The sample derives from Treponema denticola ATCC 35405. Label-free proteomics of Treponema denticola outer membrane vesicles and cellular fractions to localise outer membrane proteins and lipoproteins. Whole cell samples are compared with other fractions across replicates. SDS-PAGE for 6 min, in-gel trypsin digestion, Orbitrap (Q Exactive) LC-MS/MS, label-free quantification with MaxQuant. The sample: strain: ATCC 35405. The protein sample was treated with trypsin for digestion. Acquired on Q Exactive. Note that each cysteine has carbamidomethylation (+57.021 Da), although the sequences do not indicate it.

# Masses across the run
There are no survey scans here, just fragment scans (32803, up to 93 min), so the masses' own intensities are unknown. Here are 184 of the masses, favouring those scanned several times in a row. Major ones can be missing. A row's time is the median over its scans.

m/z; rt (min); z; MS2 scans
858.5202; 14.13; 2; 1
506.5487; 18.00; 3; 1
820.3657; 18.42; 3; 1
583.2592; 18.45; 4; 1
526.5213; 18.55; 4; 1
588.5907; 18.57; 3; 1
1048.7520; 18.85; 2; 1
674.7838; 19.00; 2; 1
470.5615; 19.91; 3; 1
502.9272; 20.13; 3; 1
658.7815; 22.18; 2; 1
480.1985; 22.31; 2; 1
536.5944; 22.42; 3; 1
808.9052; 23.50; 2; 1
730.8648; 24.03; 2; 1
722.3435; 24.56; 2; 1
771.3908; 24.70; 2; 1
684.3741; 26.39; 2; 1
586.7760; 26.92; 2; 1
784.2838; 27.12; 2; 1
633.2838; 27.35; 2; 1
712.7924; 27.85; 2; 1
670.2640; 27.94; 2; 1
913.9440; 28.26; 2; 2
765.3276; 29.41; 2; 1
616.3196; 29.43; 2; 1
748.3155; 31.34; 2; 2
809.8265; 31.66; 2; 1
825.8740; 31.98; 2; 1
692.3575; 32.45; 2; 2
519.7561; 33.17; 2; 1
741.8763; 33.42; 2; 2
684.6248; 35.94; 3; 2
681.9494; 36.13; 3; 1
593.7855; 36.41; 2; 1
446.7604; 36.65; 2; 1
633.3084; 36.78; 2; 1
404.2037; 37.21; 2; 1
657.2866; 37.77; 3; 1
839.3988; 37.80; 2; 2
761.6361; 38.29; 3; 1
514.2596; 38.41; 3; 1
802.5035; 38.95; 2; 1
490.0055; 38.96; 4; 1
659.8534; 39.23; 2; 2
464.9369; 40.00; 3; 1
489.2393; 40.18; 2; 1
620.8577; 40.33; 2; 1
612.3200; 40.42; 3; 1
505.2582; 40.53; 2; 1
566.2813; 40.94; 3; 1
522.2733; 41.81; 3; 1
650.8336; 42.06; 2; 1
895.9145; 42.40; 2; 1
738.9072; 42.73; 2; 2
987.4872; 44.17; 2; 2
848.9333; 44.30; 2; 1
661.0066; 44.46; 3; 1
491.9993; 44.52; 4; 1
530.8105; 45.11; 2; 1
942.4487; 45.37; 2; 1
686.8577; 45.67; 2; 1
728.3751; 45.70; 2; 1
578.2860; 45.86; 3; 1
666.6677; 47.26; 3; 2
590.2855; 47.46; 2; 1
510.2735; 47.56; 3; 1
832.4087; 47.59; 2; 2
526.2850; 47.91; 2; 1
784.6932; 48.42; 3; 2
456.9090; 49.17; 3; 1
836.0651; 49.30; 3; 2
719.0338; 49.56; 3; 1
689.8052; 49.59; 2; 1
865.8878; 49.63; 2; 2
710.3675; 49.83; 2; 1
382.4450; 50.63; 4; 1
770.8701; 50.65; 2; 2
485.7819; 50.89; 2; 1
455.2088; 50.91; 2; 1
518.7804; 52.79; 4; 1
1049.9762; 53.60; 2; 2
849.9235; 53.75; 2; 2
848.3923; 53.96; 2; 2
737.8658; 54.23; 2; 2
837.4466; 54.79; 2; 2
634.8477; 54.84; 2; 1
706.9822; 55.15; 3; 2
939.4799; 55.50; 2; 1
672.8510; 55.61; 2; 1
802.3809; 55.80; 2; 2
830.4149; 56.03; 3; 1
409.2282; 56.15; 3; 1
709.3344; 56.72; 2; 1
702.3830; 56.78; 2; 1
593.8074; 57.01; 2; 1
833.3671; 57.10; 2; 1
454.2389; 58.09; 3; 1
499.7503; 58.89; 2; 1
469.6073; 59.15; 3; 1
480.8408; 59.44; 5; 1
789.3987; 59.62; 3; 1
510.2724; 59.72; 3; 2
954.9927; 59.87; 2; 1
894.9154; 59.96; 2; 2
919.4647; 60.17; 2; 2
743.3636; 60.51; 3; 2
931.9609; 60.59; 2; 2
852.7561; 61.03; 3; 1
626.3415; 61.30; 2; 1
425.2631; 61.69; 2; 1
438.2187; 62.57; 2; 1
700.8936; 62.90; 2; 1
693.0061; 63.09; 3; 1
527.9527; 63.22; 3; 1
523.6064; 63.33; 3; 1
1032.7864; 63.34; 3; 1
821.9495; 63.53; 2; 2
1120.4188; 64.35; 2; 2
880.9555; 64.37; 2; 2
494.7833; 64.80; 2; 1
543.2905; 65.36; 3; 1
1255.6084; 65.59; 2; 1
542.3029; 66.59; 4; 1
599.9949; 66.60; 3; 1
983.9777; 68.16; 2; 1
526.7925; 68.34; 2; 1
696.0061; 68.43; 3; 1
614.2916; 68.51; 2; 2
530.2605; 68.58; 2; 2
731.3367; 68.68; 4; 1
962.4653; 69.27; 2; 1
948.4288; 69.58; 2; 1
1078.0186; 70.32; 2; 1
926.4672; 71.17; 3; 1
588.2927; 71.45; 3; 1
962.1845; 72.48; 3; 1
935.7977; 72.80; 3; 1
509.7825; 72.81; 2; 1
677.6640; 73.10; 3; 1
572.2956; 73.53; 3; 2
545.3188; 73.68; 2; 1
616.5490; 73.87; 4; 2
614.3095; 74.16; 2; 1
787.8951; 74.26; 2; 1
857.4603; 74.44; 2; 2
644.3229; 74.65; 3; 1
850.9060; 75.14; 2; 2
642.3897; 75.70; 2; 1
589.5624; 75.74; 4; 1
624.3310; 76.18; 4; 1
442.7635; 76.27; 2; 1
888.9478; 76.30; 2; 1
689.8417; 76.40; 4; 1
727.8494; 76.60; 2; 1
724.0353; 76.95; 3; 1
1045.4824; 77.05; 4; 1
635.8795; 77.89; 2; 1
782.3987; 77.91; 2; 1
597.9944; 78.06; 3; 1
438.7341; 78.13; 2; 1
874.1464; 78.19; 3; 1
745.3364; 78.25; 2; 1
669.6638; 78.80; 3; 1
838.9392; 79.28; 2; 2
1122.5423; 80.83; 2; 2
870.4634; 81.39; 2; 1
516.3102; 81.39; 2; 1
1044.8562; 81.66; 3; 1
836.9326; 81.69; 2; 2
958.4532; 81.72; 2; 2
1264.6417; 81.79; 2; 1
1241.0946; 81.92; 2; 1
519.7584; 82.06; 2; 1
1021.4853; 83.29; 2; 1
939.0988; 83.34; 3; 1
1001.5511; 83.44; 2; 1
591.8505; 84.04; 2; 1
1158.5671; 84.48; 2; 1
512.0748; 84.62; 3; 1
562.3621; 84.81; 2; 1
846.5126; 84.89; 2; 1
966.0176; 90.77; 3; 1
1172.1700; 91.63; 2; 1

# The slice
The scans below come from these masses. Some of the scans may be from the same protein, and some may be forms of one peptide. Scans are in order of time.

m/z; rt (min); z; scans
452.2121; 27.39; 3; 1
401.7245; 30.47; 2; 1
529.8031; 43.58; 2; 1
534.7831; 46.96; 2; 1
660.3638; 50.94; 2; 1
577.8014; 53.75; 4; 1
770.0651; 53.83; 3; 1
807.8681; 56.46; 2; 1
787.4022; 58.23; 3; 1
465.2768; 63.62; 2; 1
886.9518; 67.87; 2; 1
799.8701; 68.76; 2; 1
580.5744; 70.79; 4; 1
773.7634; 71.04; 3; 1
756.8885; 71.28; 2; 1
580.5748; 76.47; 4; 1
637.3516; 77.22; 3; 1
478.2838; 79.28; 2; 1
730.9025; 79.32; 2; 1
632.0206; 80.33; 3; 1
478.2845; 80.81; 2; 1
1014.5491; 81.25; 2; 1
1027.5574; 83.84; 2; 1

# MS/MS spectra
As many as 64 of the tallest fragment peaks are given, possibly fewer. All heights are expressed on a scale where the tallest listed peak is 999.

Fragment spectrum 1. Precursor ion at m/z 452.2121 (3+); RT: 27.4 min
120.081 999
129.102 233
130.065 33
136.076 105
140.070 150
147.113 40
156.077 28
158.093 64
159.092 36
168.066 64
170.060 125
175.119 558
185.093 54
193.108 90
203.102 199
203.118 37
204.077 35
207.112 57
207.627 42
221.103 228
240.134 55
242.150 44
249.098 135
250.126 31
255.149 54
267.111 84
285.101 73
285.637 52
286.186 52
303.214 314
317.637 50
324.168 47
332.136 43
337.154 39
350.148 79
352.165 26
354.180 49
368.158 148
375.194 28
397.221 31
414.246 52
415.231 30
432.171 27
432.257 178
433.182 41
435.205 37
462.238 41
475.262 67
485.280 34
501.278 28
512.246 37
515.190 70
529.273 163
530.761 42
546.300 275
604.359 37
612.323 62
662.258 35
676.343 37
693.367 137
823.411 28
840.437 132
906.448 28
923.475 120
Identified fragments:
y1 +R: 175.119
y2 +K: 303.214
y3 +E: 432.257
y4 +N: 546.300
y5 +F: 693.367
y6 +F: 840.437
b3 +TEH: 368.158
b4 +M[+15.9949]: 515.190
b5 +F: 662.258
y1-NH3: 158.093
y2-NH3: 286.186
y3-H2O: 414.246
y3-NH3: 415.231
y3-H2O^2: 207.627
y4-NH3: 529.273
y5-NH3: 676.343
y6-NH3: 823.411
y7-CH4SO: 923.475
b3-H2O: 350.148
a2: 203.102
internal-EH-H2O: 249.098
internal-EH: 267.111
internal-HM[+15.9949]: 285.101
internal-HM[+15.9949]F: 432.171
imm(F): 120.081
Candidates:
- TEHM[+15.9949]FFNEKR (confidence 99%)
Protein: Pyruvate, phosphate dikinase (TDE_0844, Q73PF5)

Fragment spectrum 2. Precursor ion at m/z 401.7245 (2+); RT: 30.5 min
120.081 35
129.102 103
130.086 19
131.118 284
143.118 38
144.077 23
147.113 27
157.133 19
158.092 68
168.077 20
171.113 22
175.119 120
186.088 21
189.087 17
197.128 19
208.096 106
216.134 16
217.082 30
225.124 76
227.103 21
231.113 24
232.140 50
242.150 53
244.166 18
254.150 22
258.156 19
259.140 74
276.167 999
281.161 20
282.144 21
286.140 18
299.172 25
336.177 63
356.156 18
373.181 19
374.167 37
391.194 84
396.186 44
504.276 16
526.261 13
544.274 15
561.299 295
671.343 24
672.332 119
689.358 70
Identified fragments:
y1 +R: 175.119
y2 +T: 276.167
y3 +D: 391.194
y4 +L: 504.276
y5 +G: 561.299
y6 +Q: 689.358
b2 +LQ: 242.150
b3 +G: 299.172
y1-NH3: 158.092
y2-H2O: 258.156
y2-NH3: 259.140
y3-H2O: 373.181
y3-NH3: 374.167
y5-NH3: 544.274
y6-H2O: 671.343
y6-NH3: 672.332
y6-H2O^2: 336.177
b2-NH3: 225.124
b3-H2O: 281.161
b3-NH3: 282.144
internal-GL-CO: 143.118
internal-GL: 171.113
internal-QG: 186.088
internal-DT-CO: 189.087
internal-DT: 217.082
internal-GLD: 286.140
Candidates:
- LQGLDTR (confidence 99%)
Protein: Pyruvate, phosphate dikinase (TDE_0844, Q73PF5)

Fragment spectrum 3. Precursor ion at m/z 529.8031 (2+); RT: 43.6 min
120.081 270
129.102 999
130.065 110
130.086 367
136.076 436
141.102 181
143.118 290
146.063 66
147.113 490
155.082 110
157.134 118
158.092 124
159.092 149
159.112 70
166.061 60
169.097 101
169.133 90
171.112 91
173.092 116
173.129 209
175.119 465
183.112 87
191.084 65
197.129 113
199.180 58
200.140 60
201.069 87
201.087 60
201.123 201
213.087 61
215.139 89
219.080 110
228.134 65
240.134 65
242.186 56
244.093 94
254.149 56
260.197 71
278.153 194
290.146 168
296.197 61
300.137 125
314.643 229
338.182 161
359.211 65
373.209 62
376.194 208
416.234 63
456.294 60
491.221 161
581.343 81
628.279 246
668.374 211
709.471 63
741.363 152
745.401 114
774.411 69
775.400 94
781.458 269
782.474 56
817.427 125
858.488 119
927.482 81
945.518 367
Identified fragments:
y1 +K: 147.113
y2 +M: 278.153
y6: 745.401
y6^2: 373.209
y7 +L: 858.488
y8 +S: 945.518
b2 +IS: 201.123
b7: 781.458
y1-H2O: 129.102
y1-NH3: 130.086
b2-H2O: 183.112
b3-H2O: 296.197
a2: 173.129
internal-SLVR: 456.294
Candidates:
- ISLVRPDMK (confidence 99%)
Protein: Pyruvate, phosphate dikinase (TDE_0844, Q73PF5)

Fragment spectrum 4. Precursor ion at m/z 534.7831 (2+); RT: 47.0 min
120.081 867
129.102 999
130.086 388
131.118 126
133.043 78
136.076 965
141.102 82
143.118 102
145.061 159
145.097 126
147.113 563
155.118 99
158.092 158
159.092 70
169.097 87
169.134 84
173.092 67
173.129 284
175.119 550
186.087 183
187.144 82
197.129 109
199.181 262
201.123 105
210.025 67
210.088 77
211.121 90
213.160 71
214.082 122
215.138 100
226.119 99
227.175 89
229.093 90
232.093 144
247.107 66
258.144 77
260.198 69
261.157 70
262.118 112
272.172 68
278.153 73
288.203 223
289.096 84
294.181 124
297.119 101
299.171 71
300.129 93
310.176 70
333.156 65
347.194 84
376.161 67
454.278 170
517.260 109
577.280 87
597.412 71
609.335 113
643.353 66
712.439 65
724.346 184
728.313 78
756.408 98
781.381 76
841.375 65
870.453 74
Identified fragments: -
Candidates: not identified

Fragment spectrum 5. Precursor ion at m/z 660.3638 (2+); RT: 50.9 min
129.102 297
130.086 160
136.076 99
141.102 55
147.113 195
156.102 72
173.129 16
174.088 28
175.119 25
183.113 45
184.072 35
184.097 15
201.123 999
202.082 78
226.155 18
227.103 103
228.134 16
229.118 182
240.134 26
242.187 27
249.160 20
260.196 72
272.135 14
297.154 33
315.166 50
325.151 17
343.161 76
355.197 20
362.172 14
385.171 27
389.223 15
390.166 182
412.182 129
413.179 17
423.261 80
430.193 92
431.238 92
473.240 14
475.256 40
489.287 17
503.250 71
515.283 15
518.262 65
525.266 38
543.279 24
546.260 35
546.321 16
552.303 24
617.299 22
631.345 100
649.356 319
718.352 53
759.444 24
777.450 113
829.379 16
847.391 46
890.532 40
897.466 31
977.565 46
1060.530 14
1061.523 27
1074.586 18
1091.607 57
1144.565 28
Identified fragments:
y1 +K: 147.113
y2 +L: 260.196
y3 +Y: 423.261
y4 +E: 552.303
y5 +P: 649.356
y6 +K: 777.450
y7 +I: 890.532
y8 +S: 977.565
y8^2: 489.287
y9 +N: 1091.607
b2 +DI: 229.118
b3 +N: 343.161
b4 +S: 430.193
b5 +I: 543.279
b8 +KPE: 897.466
b9 +Y: 1060.530
y1-H2O: 129.102
y1-NH3: 130.086
y2-H2O: 242.187
y5-H2O: 631.345
y6-H2O: 759.444
y9-NH3: 1074.586
b3-H2O: 325.151
b4-H2O: 412.182
b5-H2O: 525.266
a2: 201.123
a3: 315.166
a5: 515.283
internal-NS-CO: 174.088
internal-NS-H2O: 184.072
internal-NS: 202.082
internal-KP: 226.155
internal-PE: 227.103
internal-IN: 228.134
internal-KPE: 355.197
internal-PEY: 390.166
internal-PEYL: 503.250
internal-KPEY: 518.262
imm(Y): 136.076
Candidates:
- DINSIKPEYLK (confidence 99%)
Protein: Pyruvate, phosphate dikinase (TDE_0844, Q73PF5)
Probable second peptide in the scan: DIGDEKIM[+15.9949]TIETADAANR (3+), giving y1 175.119, y4 431.238, y5 546.260, y6 617.299, y7 718.352, y8 847.391, y10 1061.523

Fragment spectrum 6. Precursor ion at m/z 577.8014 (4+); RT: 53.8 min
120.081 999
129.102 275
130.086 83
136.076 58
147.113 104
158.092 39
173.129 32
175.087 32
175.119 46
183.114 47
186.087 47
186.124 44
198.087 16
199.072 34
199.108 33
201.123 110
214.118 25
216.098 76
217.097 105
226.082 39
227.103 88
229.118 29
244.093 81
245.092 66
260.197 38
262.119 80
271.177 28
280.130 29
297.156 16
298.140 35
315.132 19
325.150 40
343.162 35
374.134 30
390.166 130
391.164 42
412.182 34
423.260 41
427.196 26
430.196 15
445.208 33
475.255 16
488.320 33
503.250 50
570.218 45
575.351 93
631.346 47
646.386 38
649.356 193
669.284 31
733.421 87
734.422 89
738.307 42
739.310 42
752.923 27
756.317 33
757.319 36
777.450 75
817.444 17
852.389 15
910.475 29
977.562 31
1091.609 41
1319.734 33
Relative to scan 5, this peptide measures about 988.46 Da heavier. Shared peaks include that scan's y1, y2, y3, y5, y6, y8 and y9.
Identified fragments:
y1 +K: 147.113
y2 +L: 260.197
y3 +Y: 423.260
y5 +PE: 649.356
y6 +K: 777.450
y8 +SI: 977.562
y9 +N: 1091.609
y13^2: 752.923
y14^2 +E: 817.444
b2 +FN: 262.119
b3 +E: 391.164
y1-H2O: 129.102
y1-NH3: 130.086
y5-H2O: 631.346
b2-NH3: 245.092
b3-NH3: 374.134
internal-NA-CO: 158.092
internal-SI-CO: 173.129
internal-SI-H2O: 183.114
internal-NA: 186.087
internal-GK: 186.124
internal-PE-CO: 199.108
internal-SI: 201.123
internal-VN: 214.118
internal-NE-CO: 216.098
internal-NE-H2O: 226.082
internal-PE: 227.103
internal-EV: 229.118
internal-NE: 244.093
internal-NAE: 315.132
internal-NEV-H2O: 325.150
internal-NEV: 343.162
internal-PEY: 390.166
internal-EGKD: 430.196
internal-PEYL: 503.250
imm(F): 120.081
imm(Y): 136.076
Candidates:
- FNEVNAEGKDINSIKPEYLK (confidence 99%)
Protein: Pyruvate, phosphate dikinase (TDE_0844, Q73PF5)
Probable second peptide in the scan: SSEHEVSLQSASSIIR (3+), giving y1 175.119, y4 488.320, b5 570.218, y5 575.351, y6 646.386, b6 669.284, y7 733.421, b7 756.317

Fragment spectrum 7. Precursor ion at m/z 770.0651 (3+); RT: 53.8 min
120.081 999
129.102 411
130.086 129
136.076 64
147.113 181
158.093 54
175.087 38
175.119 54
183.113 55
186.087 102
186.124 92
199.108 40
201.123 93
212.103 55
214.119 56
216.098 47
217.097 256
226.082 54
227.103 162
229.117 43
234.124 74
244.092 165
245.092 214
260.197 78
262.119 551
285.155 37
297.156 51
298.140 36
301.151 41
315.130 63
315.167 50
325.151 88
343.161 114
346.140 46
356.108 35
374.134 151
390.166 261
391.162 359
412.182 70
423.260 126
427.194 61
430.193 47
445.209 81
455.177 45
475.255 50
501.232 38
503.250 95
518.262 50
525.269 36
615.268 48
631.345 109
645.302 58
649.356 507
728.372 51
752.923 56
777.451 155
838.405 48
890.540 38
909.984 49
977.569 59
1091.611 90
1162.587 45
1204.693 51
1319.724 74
The same neutral mass as scan 6, at another charge and at about the same time. The peaks in common include scan 6's y1, y2, y3, y5, y6, y8, y9 and y13^2.
Identified fragments:
y1 +K: 147.113
y2 +L: 260.197
y3 +Y: 423.260
y5 +PE: 649.356
y6 +K: 777.451
y7 +I: 890.540
y8 +S: 977.569
y9 +N: 1091.611
y10 +I: 1204.693
y11 +D: 1319.724
y13^2 +GK: 752.923
y16^2 +NAE: 909.984
b2 +FN: 262.119
b3 +E: 391.162
y1-H2O: 129.102
y1-NH3: 130.086
y5-H2O: 631.345
b2-NH3: 245.092
b3-NH3: 374.134
a2: 234.124
internal-NA-CO: 158.093
internal-SI-H2O: 183.113
internal-NA: 186.087
internal-GK: 186.124
internal-PE-CO: 199.108
internal-SI: 201.123
internal-VN: 214.119
internal-NE-CO: 216.098
internal-NE-H2O: 226.082
internal-PE: 227.103
internal-EV: 229.117
internal-NE: 244.092
internal-VNA: 285.155
internal-EGK-H2O: 297.156
internal-GKD: 301.151
internal-NAE: 315.130
internal-EGK: 315.167
internal-NEV-H2O: 325.151
internal-NEV: 343.161
internal-PEY: 390.166
internal-EGKD: 430.193
internal-PEYL: 503.250
internal-KPEY: 518.262
imm(F): 120.081
imm(Y): 136.076
Candidates:
- FNEVNAEGKDINSIKPEYLK (confidence 99%)
Protein: Pyruvate, phosphate dikinase (TDE_0844, Q73PF5)

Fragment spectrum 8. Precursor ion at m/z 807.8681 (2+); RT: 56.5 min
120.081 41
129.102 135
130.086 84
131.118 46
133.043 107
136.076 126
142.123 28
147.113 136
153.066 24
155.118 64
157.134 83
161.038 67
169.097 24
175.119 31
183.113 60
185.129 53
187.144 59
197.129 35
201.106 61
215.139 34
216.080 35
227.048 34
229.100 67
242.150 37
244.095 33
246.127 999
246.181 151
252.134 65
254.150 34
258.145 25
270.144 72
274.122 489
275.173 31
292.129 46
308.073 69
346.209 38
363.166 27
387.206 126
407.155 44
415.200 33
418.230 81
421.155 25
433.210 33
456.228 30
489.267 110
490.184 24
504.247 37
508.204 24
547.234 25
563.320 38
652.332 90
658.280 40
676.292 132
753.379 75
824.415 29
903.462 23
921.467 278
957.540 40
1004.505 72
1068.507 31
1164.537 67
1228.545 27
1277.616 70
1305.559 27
Identified fragments:
y1 +K: 147.113
y2 +V: 246.181
y4 +GD: 418.230
y5 +A: 489.267
y6 +Y: 652.332
y7 +T: 753.379
y8 +A: 824.415
y9 +P: 921.467
y10 +M[+15.9949]: 1068.507
y11 +C: 1228.545
b2 +CI: 274.122
b3 +L: 387.206
b4 +C: 547.234
y1-H2O: 129.102
y1-NH3: 130.086
y9-H2O: 903.462
y10-CH4SO: 1004.505
y11-CH4SO: 1164.537
y12-CH4SO: 1277.616
b12-CH4SO: 1305.559
a1: 133.043
a2: 246.127
internal-PA: 169.097
internal-AGD: 244.095
internal-PAT-H2O: 252.134
internal-PAT: 270.144
internal-YAG: 292.129
internal-CM[+15.9949]: 308.073
internal-YAGD: 407.155
internal-LCM[+15.9949]: 421.155
internal-PATY: 433.210
internal-PATYA: 504.247
imm(Y): 136.076
Candidates:
- CILCM[+15.9949]PATYAGDVK (confidence 99%)
Protein: Pyruvate, phosphate dikinase (TDE_0844, Q73PF5)

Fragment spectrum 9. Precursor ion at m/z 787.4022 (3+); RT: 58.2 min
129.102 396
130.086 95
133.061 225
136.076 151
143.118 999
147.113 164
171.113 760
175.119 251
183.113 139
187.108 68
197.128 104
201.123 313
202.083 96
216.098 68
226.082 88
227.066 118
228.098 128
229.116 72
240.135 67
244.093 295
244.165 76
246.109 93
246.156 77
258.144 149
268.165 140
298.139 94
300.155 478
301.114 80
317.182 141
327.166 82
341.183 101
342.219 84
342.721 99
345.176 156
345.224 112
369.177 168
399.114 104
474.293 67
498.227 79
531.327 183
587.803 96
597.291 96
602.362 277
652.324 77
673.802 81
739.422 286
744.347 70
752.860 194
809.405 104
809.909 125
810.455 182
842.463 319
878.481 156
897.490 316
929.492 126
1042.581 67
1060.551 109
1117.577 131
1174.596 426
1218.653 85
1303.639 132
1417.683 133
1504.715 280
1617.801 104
Identified fragments:
y1 +R: 175.119
y2 +A: 246.156
y3 +V: 345.224
y5 +SV: 531.327
y6 +A: 602.362
y7 +H: 739.422
y8 +A: 810.455
y9 +S: 897.490
y10 +Y: 1060.551
y11 +G: 1117.577
y12 +G: 1174.596
y12^2: 587.803
y13 +E: 1303.639
y13^2: 652.324
y14 +N: 1417.683
y15 +S: 1504.715
y15^2: 752.860
y16 +I: 1617.801
y16^2: 809.405
b2 +GI: 171.113
b3 +E: 300.155
y15-NH3^2: 744.347
a2: 143.118
internal-IS-H2O: 183.113
internal-VS: 187.108
internal-IS: 201.123
internal-SN: 202.083
internal-STG-H2O: 228.098
internal-EV: 229.116
internal-TGV-H2O: 240.135
internal-STG: 246.109
internal-TGV: 258.144
internal-VSTG: 345.176
imm(Y): 136.076
y16^2 M+1: 809.909
Candidates:
- GIEVSTGVISNEGGYSAHASVVAR (confidence 99%)
Protein: Pyruvate, phosphate dikinase (TDE_0844, Q73PF5)
Probable second peptide in the scan: DQGDDLSPGVDEVVK (2+), giving y1 147.113, b2 244.093, b3 301.114, y4 474.293, y8 842.463, y9 929.492, y10 1042.581

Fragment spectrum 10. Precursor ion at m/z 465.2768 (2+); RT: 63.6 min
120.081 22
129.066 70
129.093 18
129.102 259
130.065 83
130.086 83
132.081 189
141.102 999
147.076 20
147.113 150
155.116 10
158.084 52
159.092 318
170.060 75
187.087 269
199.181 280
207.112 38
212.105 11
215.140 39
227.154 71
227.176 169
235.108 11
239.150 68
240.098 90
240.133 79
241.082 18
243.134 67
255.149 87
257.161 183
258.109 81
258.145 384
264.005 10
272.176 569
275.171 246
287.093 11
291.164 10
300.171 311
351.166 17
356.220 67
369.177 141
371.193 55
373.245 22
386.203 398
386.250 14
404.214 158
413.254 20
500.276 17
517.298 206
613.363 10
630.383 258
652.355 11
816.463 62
Identified fragments:
y1 +K: 147.113
y2 +Q: 275.171
y3 +E: 404.214
y4 +I: 517.298
y5 +L: 630.383
y6 +W: 816.463
b2 +LW: 300.171
b3 +L: 413.254
y1-H2O: 129.102
y1-NH3: 130.086
y2-H2O: 257.161
y2-NH3: 258.145
y3-H2O: 386.203
y4-NH3: 500.276
a2: 272.176
internal-LI-CO: 199.181
internal-IE-CO: 215.140
internal-LI: 227.176
internal-EQ-H2O: 240.098
internal-IE: 243.134
internal-EQ: 258.109
internal-LIE: 356.220
internal-IEQ: 371.193
imm(W): 159.092
Candidates:
- LWLIEQK (confidence 99%)
Protein: Pyruvate, phosphate dikinase (TDE_0844, Q73PF5)

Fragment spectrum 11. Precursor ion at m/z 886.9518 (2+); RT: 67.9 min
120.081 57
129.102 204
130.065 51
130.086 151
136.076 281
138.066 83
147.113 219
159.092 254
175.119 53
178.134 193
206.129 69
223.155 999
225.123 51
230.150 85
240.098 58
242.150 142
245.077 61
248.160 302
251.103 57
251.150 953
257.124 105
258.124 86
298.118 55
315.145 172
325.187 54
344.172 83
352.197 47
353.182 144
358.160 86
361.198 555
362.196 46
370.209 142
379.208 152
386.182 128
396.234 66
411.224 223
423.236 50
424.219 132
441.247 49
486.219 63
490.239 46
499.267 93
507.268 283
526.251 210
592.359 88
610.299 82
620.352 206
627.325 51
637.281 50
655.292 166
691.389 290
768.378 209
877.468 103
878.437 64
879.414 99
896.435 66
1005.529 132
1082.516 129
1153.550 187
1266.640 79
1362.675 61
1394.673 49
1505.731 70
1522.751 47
Identified fragments:
y1 +K: 147.113
y2 +T: 248.160
y3 +Y: 411.224
y4 +D: 526.251
y5 +E: 655.292
y6 +L: 768.378
y7 +Q: 896.435
y8 +W: 1082.516
y9 +A: 1153.550
y10 +I: 1266.640
y12 +QQ: 1522.751
b2 +HL: 251.150
b3 +Q: 379.208
b4 +Q: 507.268
b5 +I: 620.352
b6 +A: 691.389
b7 +W: 877.468
b8 +Q: 1005.529
b11 +LED: 1362.675
y1-H2O: 129.102
y1-NH3: 130.086
y2-H2O: 230.150
y5-H2O: 637.281
y7-NH3: 879.414
y12-NH3: 1505.731
b3-H2O: 361.198
b4-NH3: 490.239
a2: 223.155
a5: 592.359
precursor-NH3^2: 878.437
internal-LQ: 242.150
internal-ED: 245.077
internal-QQ: 257.124
internal-AW: 258.124
internal-WQ: 315.145
internal-LED: 358.160
internal-LQQ: 370.209
internal-AWQ: 386.182
internal-QQIA: 441.247
internal-QLED: 486.219
internal-QIAW: 499.267
imm(Y): 136.076
imm(W): 159.092
Candidates:
- HLQQIAWQLEDYTK (confidence 99%)
Protein: Pyruvate, phosphate dikinase (TDE_0844, Q73PF5)

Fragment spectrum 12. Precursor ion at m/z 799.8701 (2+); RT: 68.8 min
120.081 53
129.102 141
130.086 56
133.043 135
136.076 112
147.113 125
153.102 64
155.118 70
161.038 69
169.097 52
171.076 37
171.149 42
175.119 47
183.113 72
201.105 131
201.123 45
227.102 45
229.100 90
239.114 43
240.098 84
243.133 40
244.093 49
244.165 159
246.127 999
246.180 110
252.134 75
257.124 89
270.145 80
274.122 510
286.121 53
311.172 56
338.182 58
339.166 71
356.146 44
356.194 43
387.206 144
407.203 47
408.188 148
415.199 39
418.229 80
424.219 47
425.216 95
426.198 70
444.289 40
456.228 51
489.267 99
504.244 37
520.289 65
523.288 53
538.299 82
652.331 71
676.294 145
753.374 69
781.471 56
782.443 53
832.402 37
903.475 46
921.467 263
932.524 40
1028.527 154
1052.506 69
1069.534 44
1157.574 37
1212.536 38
Against scan 8, this peptide measures about 16.00 Da lighter. The peaks in common include scan 8's b3, y1, y2, y4, y5, y6, y7 and y9. Moved by the same mass: scan 8's y10 to 1052.506, y11 to 1212.536.
Identified fragments:
y1 +K: 147.113
y2 +V: 246.180
y4 +GD: 418.229
y5 +A: 489.267
y6 +Y: 652.331
y7 +T: 753.374
y9 +PA: 921.467
y10 +M: 1052.506
y11 +C: 1212.536
b2 +CI: 274.122
b3 +L: 387.206
y1-H2O: 129.102
y1-NH3: 130.086
a1: 133.043
a2: 246.127
internal-PA: 169.097
internal-MP-CO: 201.105
internal-MP: 229.100
internal-AGD: 244.093
internal-PAT-H2O: 252.134
internal-PAT: 270.145
internal-PATYA: 504.244
imm(Y): 136.076
Candidates:
- CILCMPATYAGDVK (confidence 99%)
Protein: Pyruvate, phosphate dikinase (TDE_0844, Q73PF5)

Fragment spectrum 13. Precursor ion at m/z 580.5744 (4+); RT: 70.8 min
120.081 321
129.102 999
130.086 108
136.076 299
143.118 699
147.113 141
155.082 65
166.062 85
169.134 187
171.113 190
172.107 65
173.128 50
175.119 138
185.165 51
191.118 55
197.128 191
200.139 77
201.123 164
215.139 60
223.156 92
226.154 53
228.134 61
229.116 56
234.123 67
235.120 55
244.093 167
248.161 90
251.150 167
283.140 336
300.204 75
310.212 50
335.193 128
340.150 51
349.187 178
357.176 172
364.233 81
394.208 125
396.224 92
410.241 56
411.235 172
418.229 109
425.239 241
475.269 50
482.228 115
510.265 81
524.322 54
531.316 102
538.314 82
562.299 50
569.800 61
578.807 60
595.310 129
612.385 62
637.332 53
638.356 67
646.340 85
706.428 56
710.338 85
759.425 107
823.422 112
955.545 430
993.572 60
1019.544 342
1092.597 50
Identified fragments:
y1 +K: 147.113
y2 +T: 248.161
y3 +S: 335.193
y4 +M[+15.9949]: 482.228
y5 +I: 595.310
y6 +D: 710.338
y7 +I: 823.422
y9 +PV: 1019.544
y10^2 +H: 578.807
b2 +AV: 171.113
y1-H2O: 129.102
y1-NH3: 130.086
y4-CH4SO: 418.229
y5-CH4SO: 531.316
y6-CH4SO: 646.340
y7-CH4SO: 759.425
y9-CH4SO: 955.545
y10-CH4SO: 1092.597
y10-H2O^2: 569.800
b8-NH3^2: 396.224
a2: 143.118
internal-PGQ: 283.140
internal-PVI: 310.212
internal-LNE: 357.176
internal-ILH: 364.233
internal-KPGQ: 411.235
internal-PVID: 425.239
internal-PGQLN: 510.265
Candidates:
- AVKPGQLNEILHPVIDIM[+15.9949]STK (confidence 99%)
Protein: Pyruvate, phosphate dikinase (TDE_0844, Q73PF5)

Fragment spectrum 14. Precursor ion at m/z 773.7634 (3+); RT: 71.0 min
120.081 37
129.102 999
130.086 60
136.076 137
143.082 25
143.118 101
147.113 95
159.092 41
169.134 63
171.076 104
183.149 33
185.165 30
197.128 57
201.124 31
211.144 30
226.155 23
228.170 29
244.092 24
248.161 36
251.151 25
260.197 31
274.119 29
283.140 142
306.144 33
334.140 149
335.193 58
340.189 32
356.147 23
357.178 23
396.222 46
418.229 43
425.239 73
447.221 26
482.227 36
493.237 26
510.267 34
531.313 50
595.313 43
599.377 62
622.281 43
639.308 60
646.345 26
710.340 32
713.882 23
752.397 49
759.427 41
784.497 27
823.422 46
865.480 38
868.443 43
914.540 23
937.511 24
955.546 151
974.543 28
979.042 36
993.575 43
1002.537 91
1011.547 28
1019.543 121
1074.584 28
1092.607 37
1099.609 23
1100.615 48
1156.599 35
The same neutral mass as scan 13, in a different charge state and at about the same time. Recurring here: that scan's y1, y2, y3, y4, y5, y6, y7 and y9.
Identified fragments:
y1 +K: 147.113
y2 +T: 248.161
y3 +S: 335.193
y4 +M[+15.9949]: 482.227
y5 +I: 595.313
y6 +D: 710.340
y7 +I: 823.422
y9 +PV: 1019.543
y10 +H: 1156.599
b9: 937.511
y1-H2O: 129.102
y1-NH3: 130.086
y4-CH4SO: 418.229
y5-CH4SO: 531.313
y6-CH4SO: 646.345
y7-CH4SO: 759.427
y9-CH4SO: 955.546
y10-CH4SO: 1092.607
b8-NH3^2: 396.222
a2: 143.118
internal-PGQ: 283.140
internal-LNE: 357.178
internal-PVID: 425.239
internal-PGQLN: 510.267
internal-PGQLNE: 639.308
Candidates:
- AVKPGQLNEILHPVIDIM[+15.9949]STK (confidence 99%)
Protein: Pyruvate, phosphate dikinase (TDE_0844, Q73PF5)

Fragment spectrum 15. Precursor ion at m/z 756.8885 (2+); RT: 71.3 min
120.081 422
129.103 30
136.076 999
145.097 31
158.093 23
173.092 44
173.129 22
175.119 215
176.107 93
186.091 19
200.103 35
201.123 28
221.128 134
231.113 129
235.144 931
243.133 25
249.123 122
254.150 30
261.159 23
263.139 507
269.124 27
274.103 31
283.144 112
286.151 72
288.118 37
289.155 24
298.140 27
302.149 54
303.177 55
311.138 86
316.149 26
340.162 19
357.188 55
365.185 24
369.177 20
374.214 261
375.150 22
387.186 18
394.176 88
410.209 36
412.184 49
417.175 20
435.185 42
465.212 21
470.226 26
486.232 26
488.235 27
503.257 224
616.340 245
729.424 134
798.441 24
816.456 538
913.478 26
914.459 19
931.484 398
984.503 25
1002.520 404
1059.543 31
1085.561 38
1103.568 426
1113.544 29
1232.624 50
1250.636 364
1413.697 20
Identified fragments:
y1 +R: 175.119
y2 +Q: 303.177
y3 +A: 374.214
y4 +E: 503.257
y5 +I: 616.340
y6 +L: 729.424
y7 +S: 816.456
y8 +D: 931.484
y9 +A: 1002.520
y10 +T: 1103.568
y11 +F: 1250.636
y12 +Y: 1413.697
b2 +VY: 263.139
b3 +F: 410.209
y1-NH3: 158.093
y2-NH3: 286.151
y3-NH3: 357.188
y4-NH3: 486.232
y7-H2O: 798.441
y8-H2O: 913.478
y8-NH3: 914.459
y9-H2O: 984.503
y10-H2O: 1085.561
y11-H2O: 1232.624
a2: 235.144
internal-TA-CO: 145.097
internal-TA: 173.092
internal-SL-CO: 173.129
internal-AQ: 200.103
internal-SL: 201.123
internal-FT-CO: 221.128
internal-FT-H2O: 231.113
internal-IE: 243.133
internal-FT: 249.123
internal-ADS: 274.103
internal-YF-CO: 283.144
internal-TAD: 288.118
internal-DSL-H2O: 298.140
internal-YF: 311.138
internal-DSL: 316.149
internal-TADS: 375.150
internal-ADSL: 387.186
internal-YFT-H2O: 394.176
internal-YFT: 412.184
internal-FTAD: 435.185
imm(F): 120.081
imm(Y): 136.076
Candidates:
- VYFTADSLIEAQR (confidence 99%)
Protein: Pyruvate, phosphate dikinase (TDE_0844, Q73PF5)

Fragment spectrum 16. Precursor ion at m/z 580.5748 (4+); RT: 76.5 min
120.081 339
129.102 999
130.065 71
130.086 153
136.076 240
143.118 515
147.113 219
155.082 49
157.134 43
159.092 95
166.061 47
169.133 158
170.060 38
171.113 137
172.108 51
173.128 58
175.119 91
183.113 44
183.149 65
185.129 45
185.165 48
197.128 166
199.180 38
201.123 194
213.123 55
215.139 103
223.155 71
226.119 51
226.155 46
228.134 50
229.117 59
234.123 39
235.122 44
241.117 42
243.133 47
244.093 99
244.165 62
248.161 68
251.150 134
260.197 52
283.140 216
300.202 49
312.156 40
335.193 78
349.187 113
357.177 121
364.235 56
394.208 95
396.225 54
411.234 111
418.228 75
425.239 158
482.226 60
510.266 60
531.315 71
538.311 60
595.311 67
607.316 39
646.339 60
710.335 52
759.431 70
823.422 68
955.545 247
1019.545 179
The same precursor as scan 13, but 6 min later. Recurring here: scan 13's y1, y2, y3, y4, y5, y6, y7 and y9.
Identified fragments:
y1 +K: 147.113
y2 +T: 248.161
y3 +S: 335.193
y4 +M[+15.9949]: 482.226
y5 +I: 595.311
y6 +D: 710.335
y7 +I: 823.422
y9 +PV: 1019.545
b2 +AV: 171.113
y1-H2O: 129.102
y1-NH3: 130.086
y3-H2O^2: 159.092
y4-CH4SO: 418.228
y5-CH4SO: 531.315
y6-CH4SO: 646.339
y9-CH4SO: 955.545
b8-NH3^2: 396.225
a2: 143.118
internal-PGQ: 283.140
internal-LNE: 357.177
internal-ILH: 364.235
internal-KPGQ: 411.234
internal-PVID: 425.239
internal-PGQLN: 510.266
Candidates:
- AVKPGQLNEILHPVIDIM[+15.9949]STK (confidence 90%)
Protein: Pyruvate, phosphate dikinase (TDE_0844, Q73PF5)

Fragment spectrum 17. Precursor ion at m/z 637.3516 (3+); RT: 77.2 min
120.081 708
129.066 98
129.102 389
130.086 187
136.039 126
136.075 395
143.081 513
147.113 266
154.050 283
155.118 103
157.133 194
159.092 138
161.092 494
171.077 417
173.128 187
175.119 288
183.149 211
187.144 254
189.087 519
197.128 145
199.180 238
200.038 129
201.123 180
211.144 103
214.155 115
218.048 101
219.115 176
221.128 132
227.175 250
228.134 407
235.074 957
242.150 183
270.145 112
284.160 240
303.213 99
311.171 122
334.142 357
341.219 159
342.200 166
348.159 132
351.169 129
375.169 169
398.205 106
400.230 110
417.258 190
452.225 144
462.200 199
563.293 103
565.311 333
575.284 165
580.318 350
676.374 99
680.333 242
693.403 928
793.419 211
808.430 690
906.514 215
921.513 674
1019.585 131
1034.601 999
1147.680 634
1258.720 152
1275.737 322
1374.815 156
Identified fragments:
y1 +K: 147.113
y2 +R: 303.213
y3 +N: 417.258
y4 +Y: 580.318
y5 +L: 693.403
y6 +D: 808.430
y7 +L: 921.513
y8 +L: 1034.601
y9 +I: 1147.680
y10 +Q: 1275.737
y11 +V: 1374.815
b2 +ST: 189.087
y1-H2O: 129.102
y1-NH3: 130.086
y3-NH3: 400.230
y4-NH3: 563.293
y5-NH3: 676.374
y10-NH3: 1258.720
b2-H2O: 171.077
b3-H2O: 284.160
a2: 161.092
internal-IS-CO: 173.128
internal-IL-CO: 199.180
internal-IS: 201.123
internal-QI-CO: 214.155
internal-IL: 227.175
internal-VQ: 228.134
internal-SM[+15.9949]: 235.074
internal-QI: 242.150
internal-SM[+15.9949]V: 334.142
internal-VQI: 341.219
internal-LLD: 342.200
internal-ISM[+15.9949]: 348.159
internal-M[+15.9949]VQ: 375.169
internal-SM[+15.9949]VQ: 462.200
imm(Y): 136.075
Candidates:
- STISM[+15.9949]VQILLDLYNRK (confidence 99%)
Protein: Pyruvate, phosphate dikinase (TDE_0844, Q73PF5)

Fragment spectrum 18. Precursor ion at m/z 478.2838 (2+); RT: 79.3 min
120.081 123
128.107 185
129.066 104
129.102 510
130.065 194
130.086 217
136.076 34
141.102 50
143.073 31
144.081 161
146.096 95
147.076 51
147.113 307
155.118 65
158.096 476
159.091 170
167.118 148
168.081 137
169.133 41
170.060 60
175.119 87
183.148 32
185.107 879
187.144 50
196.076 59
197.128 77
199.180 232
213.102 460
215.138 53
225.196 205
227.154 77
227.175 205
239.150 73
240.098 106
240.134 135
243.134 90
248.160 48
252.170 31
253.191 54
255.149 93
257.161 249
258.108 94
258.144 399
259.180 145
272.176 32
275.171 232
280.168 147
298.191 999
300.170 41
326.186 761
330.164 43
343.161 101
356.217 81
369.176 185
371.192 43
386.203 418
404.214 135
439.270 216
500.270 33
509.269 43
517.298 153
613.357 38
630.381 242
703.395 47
Relative to scan 10, this peptide measures about 26.01 Da heavier. Recurring here: scan 10's y1, y2, y3, y4 and y5. Moved by the same mass: scan 10's b2 to 326.186, b3 to 439.270.
Identified fragments:
y1 +K: 147.113
y2 +Q: 275.171
y3 +E: 404.214
y4 +I: 517.298
y5 +L: 630.381
b2 +[+26.0157]-LW: 326.186
b3 +L: 439.270
y1-H2O: 129.102
y1-NH3: 130.086
y2-H2O: 257.161
y2-NH3: 258.144
y3-H2O: 386.203
y4-NH3: 500.270
y5-NH3: 613.357
a2: 298.191
internal-LIE: 356.217
internal-IEQ: 371.192
imm(W): 159.091
Candidates:
- [+26.0157]-LWLIEQK (confidence 90%)
Protein: Pyruvate, phosphate dikinase (TDE_0844, Q73PF5)

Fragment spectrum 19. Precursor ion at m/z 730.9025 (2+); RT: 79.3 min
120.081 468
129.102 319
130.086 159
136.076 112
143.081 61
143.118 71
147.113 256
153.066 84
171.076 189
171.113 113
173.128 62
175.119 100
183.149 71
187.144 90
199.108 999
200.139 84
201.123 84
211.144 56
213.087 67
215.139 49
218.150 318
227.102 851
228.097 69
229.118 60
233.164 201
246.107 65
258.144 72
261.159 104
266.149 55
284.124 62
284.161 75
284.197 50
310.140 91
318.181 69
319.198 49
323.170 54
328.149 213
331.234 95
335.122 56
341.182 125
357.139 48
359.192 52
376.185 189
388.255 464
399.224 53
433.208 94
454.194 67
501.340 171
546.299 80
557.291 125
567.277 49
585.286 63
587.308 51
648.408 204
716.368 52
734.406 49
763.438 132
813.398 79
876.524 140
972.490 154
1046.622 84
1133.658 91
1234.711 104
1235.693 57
Identified fragments:
y1 +K: 147.113
y2 +A: 218.150
y3 +L: 331.234
y4 +G: 388.255
y5 +I: 501.340
y6 +F: 648.408
y7 +D: 763.438
y8 +L: 876.524
y10 +GL: 1046.622
y11 +S: 1133.658
y12 +T: 1234.711
b2 +PE: 227.102
b3 +T: 328.149
b6 +SGL: 585.286
b8 +LD: 813.398
y1-H2O: 129.102
y1-NH3: 130.086
y2-H2O: 200.139
y2-NH3: 201.123
b3-H2O: 310.140
b5-H2O: 454.194
b6-H2O: 567.277
a2: 199.108
a6: 557.291
internal-GL-CO: 143.118
internal-GL: 171.113
internal-TSG-H2O: 228.097
internal-LD: 229.118
internal-FI-CO: 233.164
internal-TSG: 246.107
internal-SGL: 258.144
internal-FI: 261.159
internal-GLL: 284.197
internal-FIG: 318.181
internal-TSGL: 359.192
internal-LDF: 376.185
internal-GLLD: 399.224
internal-DFIG: 433.208
imm(F): 120.081
Candidates:
- PETSGLLDFIGLAK (confidence 99%)
Protein: Pyruvate, phosphate dikinase (TDE_0844, Q73PF5)

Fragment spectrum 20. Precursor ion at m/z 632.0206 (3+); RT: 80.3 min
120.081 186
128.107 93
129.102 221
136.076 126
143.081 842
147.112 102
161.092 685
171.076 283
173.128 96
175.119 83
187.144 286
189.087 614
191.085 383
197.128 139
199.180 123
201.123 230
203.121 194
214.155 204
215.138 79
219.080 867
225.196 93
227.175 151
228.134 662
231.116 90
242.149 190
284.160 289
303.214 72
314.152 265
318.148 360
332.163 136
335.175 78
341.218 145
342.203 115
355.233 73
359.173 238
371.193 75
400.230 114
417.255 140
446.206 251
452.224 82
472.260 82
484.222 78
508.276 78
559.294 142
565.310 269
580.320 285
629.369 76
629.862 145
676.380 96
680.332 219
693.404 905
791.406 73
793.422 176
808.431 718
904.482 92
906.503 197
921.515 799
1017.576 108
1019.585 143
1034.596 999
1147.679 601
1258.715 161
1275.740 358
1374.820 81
Relative to scan 17, the neutral mass is about 15.99 Da lighter. Recurring here: that scan's y4, y5, y6, y7, y8, y9, y10 and y11.
Identified fragments:
y1 +K: 147.112
y2 +R: 303.214
y3 +N: 417.255
y4 +Y: 580.320
y5 +L: 693.404
y6 +D: 808.431
y7 +L: 921.515
y8 +L: 1034.596
y9 +I: 1147.679
y10 +Q: 1275.740
y11 +V: 1374.820
b2 +ST: 189.087
y1-H2O: 129.102
y3-NH3: 400.230
y5-NH3: 676.380
y6-NH3: 791.406
y7-NH3: 904.482
y8-NH3: 1017.576
y10-NH3: 1258.715
y10-H2O^2: 629.369
y10-NH3^2: 629.862
b2-H2O: 171.076
b3-H2O: 284.160
b4-H2O: 371.193
a2: 161.092
internal-IS-CO: 173.128
internal-TI-CO: 187.144
internal-SM-CO: 191.085
internal-TI-H2O: 197.128
internal-IL-CO: 199.180
internal-IS: 201.123
internal-MV-CO: 203.121
internal-QI-CO: 214.155
internal-TI: 215.138
internal-SM: 219.080
internal-IL: 227.175
internal-VQ: 228.134
internal-MV: 231.116
internal-QI: 242.149
internal-ISM-H2O: 314.152
internal-SMV: 318.148
internal-ISM: 332.163
internal-VQI: 341.218
internal-LLD: 342.203
internal-QIL: 355.233
internal-MVQ: 359.173
internal-SMVQ: 446.206
internal-MVQI: 472.260
imm(Y): 136.076
Candidates:
- STISMVQILLDLYNRK (confidence 99%)
Protein: Pyruvate, phosphate dikinase (TDE_0844, Q73PF5)

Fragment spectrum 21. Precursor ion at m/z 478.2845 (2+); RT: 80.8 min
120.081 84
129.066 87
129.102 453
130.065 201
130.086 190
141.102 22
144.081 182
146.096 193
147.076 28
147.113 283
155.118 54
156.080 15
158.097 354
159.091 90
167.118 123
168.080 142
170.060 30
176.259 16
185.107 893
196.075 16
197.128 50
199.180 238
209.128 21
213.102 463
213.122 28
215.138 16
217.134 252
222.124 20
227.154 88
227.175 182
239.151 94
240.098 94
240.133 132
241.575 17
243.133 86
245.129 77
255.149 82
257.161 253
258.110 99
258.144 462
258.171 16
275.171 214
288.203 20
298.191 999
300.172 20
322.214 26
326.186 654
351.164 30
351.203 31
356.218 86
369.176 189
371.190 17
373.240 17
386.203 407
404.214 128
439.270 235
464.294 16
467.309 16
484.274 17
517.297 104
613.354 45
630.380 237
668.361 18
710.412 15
The same precursor as scan 18, but 2 min later. Recurring here: that scan's b2, b3, y1, y2, y3, y4 and y5.
Identified fragments:
y1 +K: 147.113
y2 +Q: 275.171
y3 +E: 404.214
y4 +I: 517.297
y5 +L: 630.380
b2 +[+26.0157]-LW: 326.186
b3 +L: 439.270
y1-H2O: 129.102
y1-NH3: 130.086
y2-H2O: 257.161
y2-NH3: 258.144
y3-H2O: 386.203
y5-NH3: 613.354
a2: 298.191
internal-LI-CO: 199.180
internal-IE-CO: 215.138
internal-LI: 227.175
internal-EQ-H2O: 240.098
internal-IE: 243.133
internal-EQ: 258.110
internal-WL: 300.172
internal-LIE: 356.218
internal-IEQ: 371.190
internal-LIEQ: 484.274
imm(W): 159.091
Candidates:
- [+26.0157]-LWLIEQK (confidence 90%)
Protein: Pyruvate, phosphate dikinase (TDE_0844, Q73PF5)

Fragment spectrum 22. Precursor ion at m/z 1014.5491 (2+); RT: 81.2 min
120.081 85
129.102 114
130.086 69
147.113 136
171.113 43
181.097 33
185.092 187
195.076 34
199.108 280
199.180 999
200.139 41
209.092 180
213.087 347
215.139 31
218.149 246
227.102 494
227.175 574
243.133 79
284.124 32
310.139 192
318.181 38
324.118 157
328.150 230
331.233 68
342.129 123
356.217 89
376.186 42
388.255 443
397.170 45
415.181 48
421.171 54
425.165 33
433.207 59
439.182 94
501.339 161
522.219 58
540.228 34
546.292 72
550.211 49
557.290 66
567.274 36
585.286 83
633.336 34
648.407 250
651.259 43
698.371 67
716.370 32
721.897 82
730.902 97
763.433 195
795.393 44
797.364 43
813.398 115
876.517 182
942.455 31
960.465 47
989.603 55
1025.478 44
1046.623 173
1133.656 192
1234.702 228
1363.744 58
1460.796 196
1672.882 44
Against scan 19, the neutral mass is about 567.29 Da heavier. The peaks in common include scan 19's y4, y5, y6, y7, y8, y10, y11 and y12.
Identified fragments:
y1 +K: 147.113
y2 +A: 218.149
y3 +L: 331.233
y4 +G: 388.255
y5 +I: 501.339
y6 +F: 648.407
y7 +D: 763.433
y8 +L: 876.517
y9 +L: 989.603
y10 +G: 1046.623
y11 +S: 1133.656
y12 +T: 1234.702
y13 +E: 1363.744
y14 +P: 1460.796
y14^2: 730.902
y16 +PD: 1672.882
b2 +LI: 227.175
b3 +E: 356.217
y1-H2O: 129.102
y1-NH3: 130.086
y2-H2O: 200.139
y14-H2O^2: 721.897
a2: 199.180
internal-GL: 171.113
internal-PD-CO: 185.092
internal-EP-CO: 199.108
internal-EP-H2O: 209.092
internal-PD: 213.087
internal-IE-CO: 215.139
internal-EP: 227.102
internal-IE: 243.133
internal-PDP: 310.139
internal-FIG: 318.181
internal-EPD-H2O: 324.118
internal-PET: 328.150
internal-EPD: 342.129
internal-LDF: 376.186
internal-PETS: 415.181
internal-DFIG: 433.207
internal-EPDP: 439.182
internal-PDPET: 540.228
internal-PETSGL: 585.286
imm(F): 120.081
Candidates:
- LIEPDPETSGLLDFIGLAK (confidence 99%)
Protein: Pyruvate, phosphate dikinase (TDE_0844, Q73PF5)

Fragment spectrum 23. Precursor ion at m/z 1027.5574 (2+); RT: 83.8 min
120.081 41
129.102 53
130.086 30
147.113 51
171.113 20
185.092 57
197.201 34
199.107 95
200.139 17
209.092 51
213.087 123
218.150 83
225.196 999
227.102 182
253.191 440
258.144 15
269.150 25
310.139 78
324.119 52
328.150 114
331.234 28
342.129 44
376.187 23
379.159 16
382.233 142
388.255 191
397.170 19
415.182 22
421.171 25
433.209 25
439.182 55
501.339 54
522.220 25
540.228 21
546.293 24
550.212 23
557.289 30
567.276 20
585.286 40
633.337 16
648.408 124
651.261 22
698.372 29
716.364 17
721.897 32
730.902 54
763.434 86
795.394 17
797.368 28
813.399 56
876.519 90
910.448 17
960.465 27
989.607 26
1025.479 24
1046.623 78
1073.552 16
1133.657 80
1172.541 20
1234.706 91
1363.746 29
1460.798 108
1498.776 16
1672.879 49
Against scan 22, this peptide measures about 26.02 Da heavier. Recurring here: scan 22's y9, y10, y11, y12, y13, y14, y14^2 and y16. Moved by the same mass: that scan's b2 to 253.191, b3 to 382.233.
Identified fragments:
y1 +K: 147.113
y2 +A: 218.150
y3 +L: 331.234
y4 +G: 388.255
y5 +I: 501.339
y6 +F: 648.408
y7 +D: 763.434
y8 +L: 876.519
y9 +L: 989.607
y10 +G: 1046.623
y11 +S: 1133.657
y12 +T: 1234.706
y13 +E: 1363.746
y14 +P: 1460.798
y14^2: 730.902
y16 +PD: 1672.879
b2 +[+26.0157]-LI: 253.191
b3 +E: 382.233
y1-H2O: 129.102
y1-NH3: 130.086
y2-H2O: 200.139
y14-H2O^2: 721.897
a2: 225.196
internal-GL: 171.113
internal-PD-CO: 185.092
internal-EP-CO: 199.107
internal-EP-H2O: 209.092
internal-PD: 213.087
internal-EP: 227.102
internal-SGL: 258.144
internal-PDP: 310.139
internal-EPD-H2O: 324.119
internal-PET: 328.150
internal-EPD: 342.129
internal-LDF: 376.187
internal-PETS: 415.182
internal-DFIG: 433.209
internal-EPDP: 439.182
internal-PDPET: 540.228
internal-PETSGL: 585.286
imm(F): 120.081
Candidates:
- [+26.0157]-LIEPDPETSGLLDFIGLAK (confidence 85%)
- none of these (confidence 15%)
Protein: Pyruvate, phosphate dikinase (TDE_0844, Q73PF5)

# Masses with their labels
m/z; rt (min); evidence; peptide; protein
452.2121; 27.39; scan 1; TEHM[+15.9949]FFNEKR; Pyruvate, phosphate dikinase (Q73PF5)
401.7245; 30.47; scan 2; LQGLDTR; Pyruvate, phosphate dikinase (Q73PF5)
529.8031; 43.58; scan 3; ISLVRPDMK; Pyruvate, phosphate dikinase (Q73PF5)
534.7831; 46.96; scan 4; unknown; -
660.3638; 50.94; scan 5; DINSIKPEYLK; Pyruvate, phosphate dikinase (Q73PF5)
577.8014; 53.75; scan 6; FNEVNAEGKDINSIKPEYLK; Pyruvate, phosphate dikinase (Q73PF5)
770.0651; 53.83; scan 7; FNEVNAEGKDINSIKPEYLK; Pyruvate, phosphate dikinase (Q73PF5)
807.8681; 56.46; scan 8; CILCM[+15.9949]PATYAGDVK; Pyruvate, phosphate dikinase (Q73PF5)
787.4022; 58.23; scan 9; GIEVSTGVISNEGGYSAHASVVAR; Pyruvate, phosphate dikinase (Q73PF5)
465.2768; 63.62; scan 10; LWLIEQK; Pyruvate, phosphate dikinase (Q73PF5)
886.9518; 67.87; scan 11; HLQQIAWQLEDYTK; Pyruvate, phosphate dikinase (Q73PF5)
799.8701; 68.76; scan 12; CILCMPATYAGDVK; Pyruvate, phosphate dikinase (Q73PF5)
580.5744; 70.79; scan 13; AVKPGQLNEILHPVIDIM[+15.9949]STK; Pyruvate, phosphate dikinase (Q73PF5)
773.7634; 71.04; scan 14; AVKPGQLNEILHPVIDIM[+15.9949]STK; Pyruvate, phosphate dikinase (Q73PF5)
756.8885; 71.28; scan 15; VYFTADSLIEAQR; Pyruvate, phosphate dikinase (Q73PF5)
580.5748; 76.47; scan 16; AVKPGQLNEILHPVIDIM[+15.9949]STK; Pyruvate, phosphate dikinase (Q73PF5)
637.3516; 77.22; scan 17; STISM[+15.9949]VQILLDLYNRK; Pyruvate, phosphate dikinase (Q73PF5)
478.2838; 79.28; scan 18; [+26.0157]-LWLIEQK; Pyruvate, phosphate dikinase (Q73PF5)
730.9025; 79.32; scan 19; PETSGLLDFIGLAK; Pyruvate, phosphate dikinase (Q73PF5)
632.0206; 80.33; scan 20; STISMVQILLDLYNRK; Pyruvate, phosphate dikinase (Q73PF5)
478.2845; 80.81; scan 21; [+26.0157]-LWLIEQK; Pyruvate, phosphate dikinase (Q73PF5)
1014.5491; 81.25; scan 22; LIEPDPETSGLLDFIGLAK; Pyruvate, phosphate dikinase (Q73PF5)
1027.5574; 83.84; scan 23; [+26.0157]-LIEPDPETSGLLDFIGLAK; Pyruvate, phosphate dikinase (Q73PF5)

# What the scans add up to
- Scans 1, 2, 3, 5, 6, 7, 8, 9, 10, 11, 12, 13, 14, 15, 16, 17, 18, 19, 20, 21, 22 and 23: 14 peptides of Pyruvate, phosphate dikinase (TDE_0844, Q73PF5). These scans cover residues 264-297, 311-317, 323-338, 348-368, 388-400, 404-448, 453-461, 499-517 and 551-560 of its 935 residues.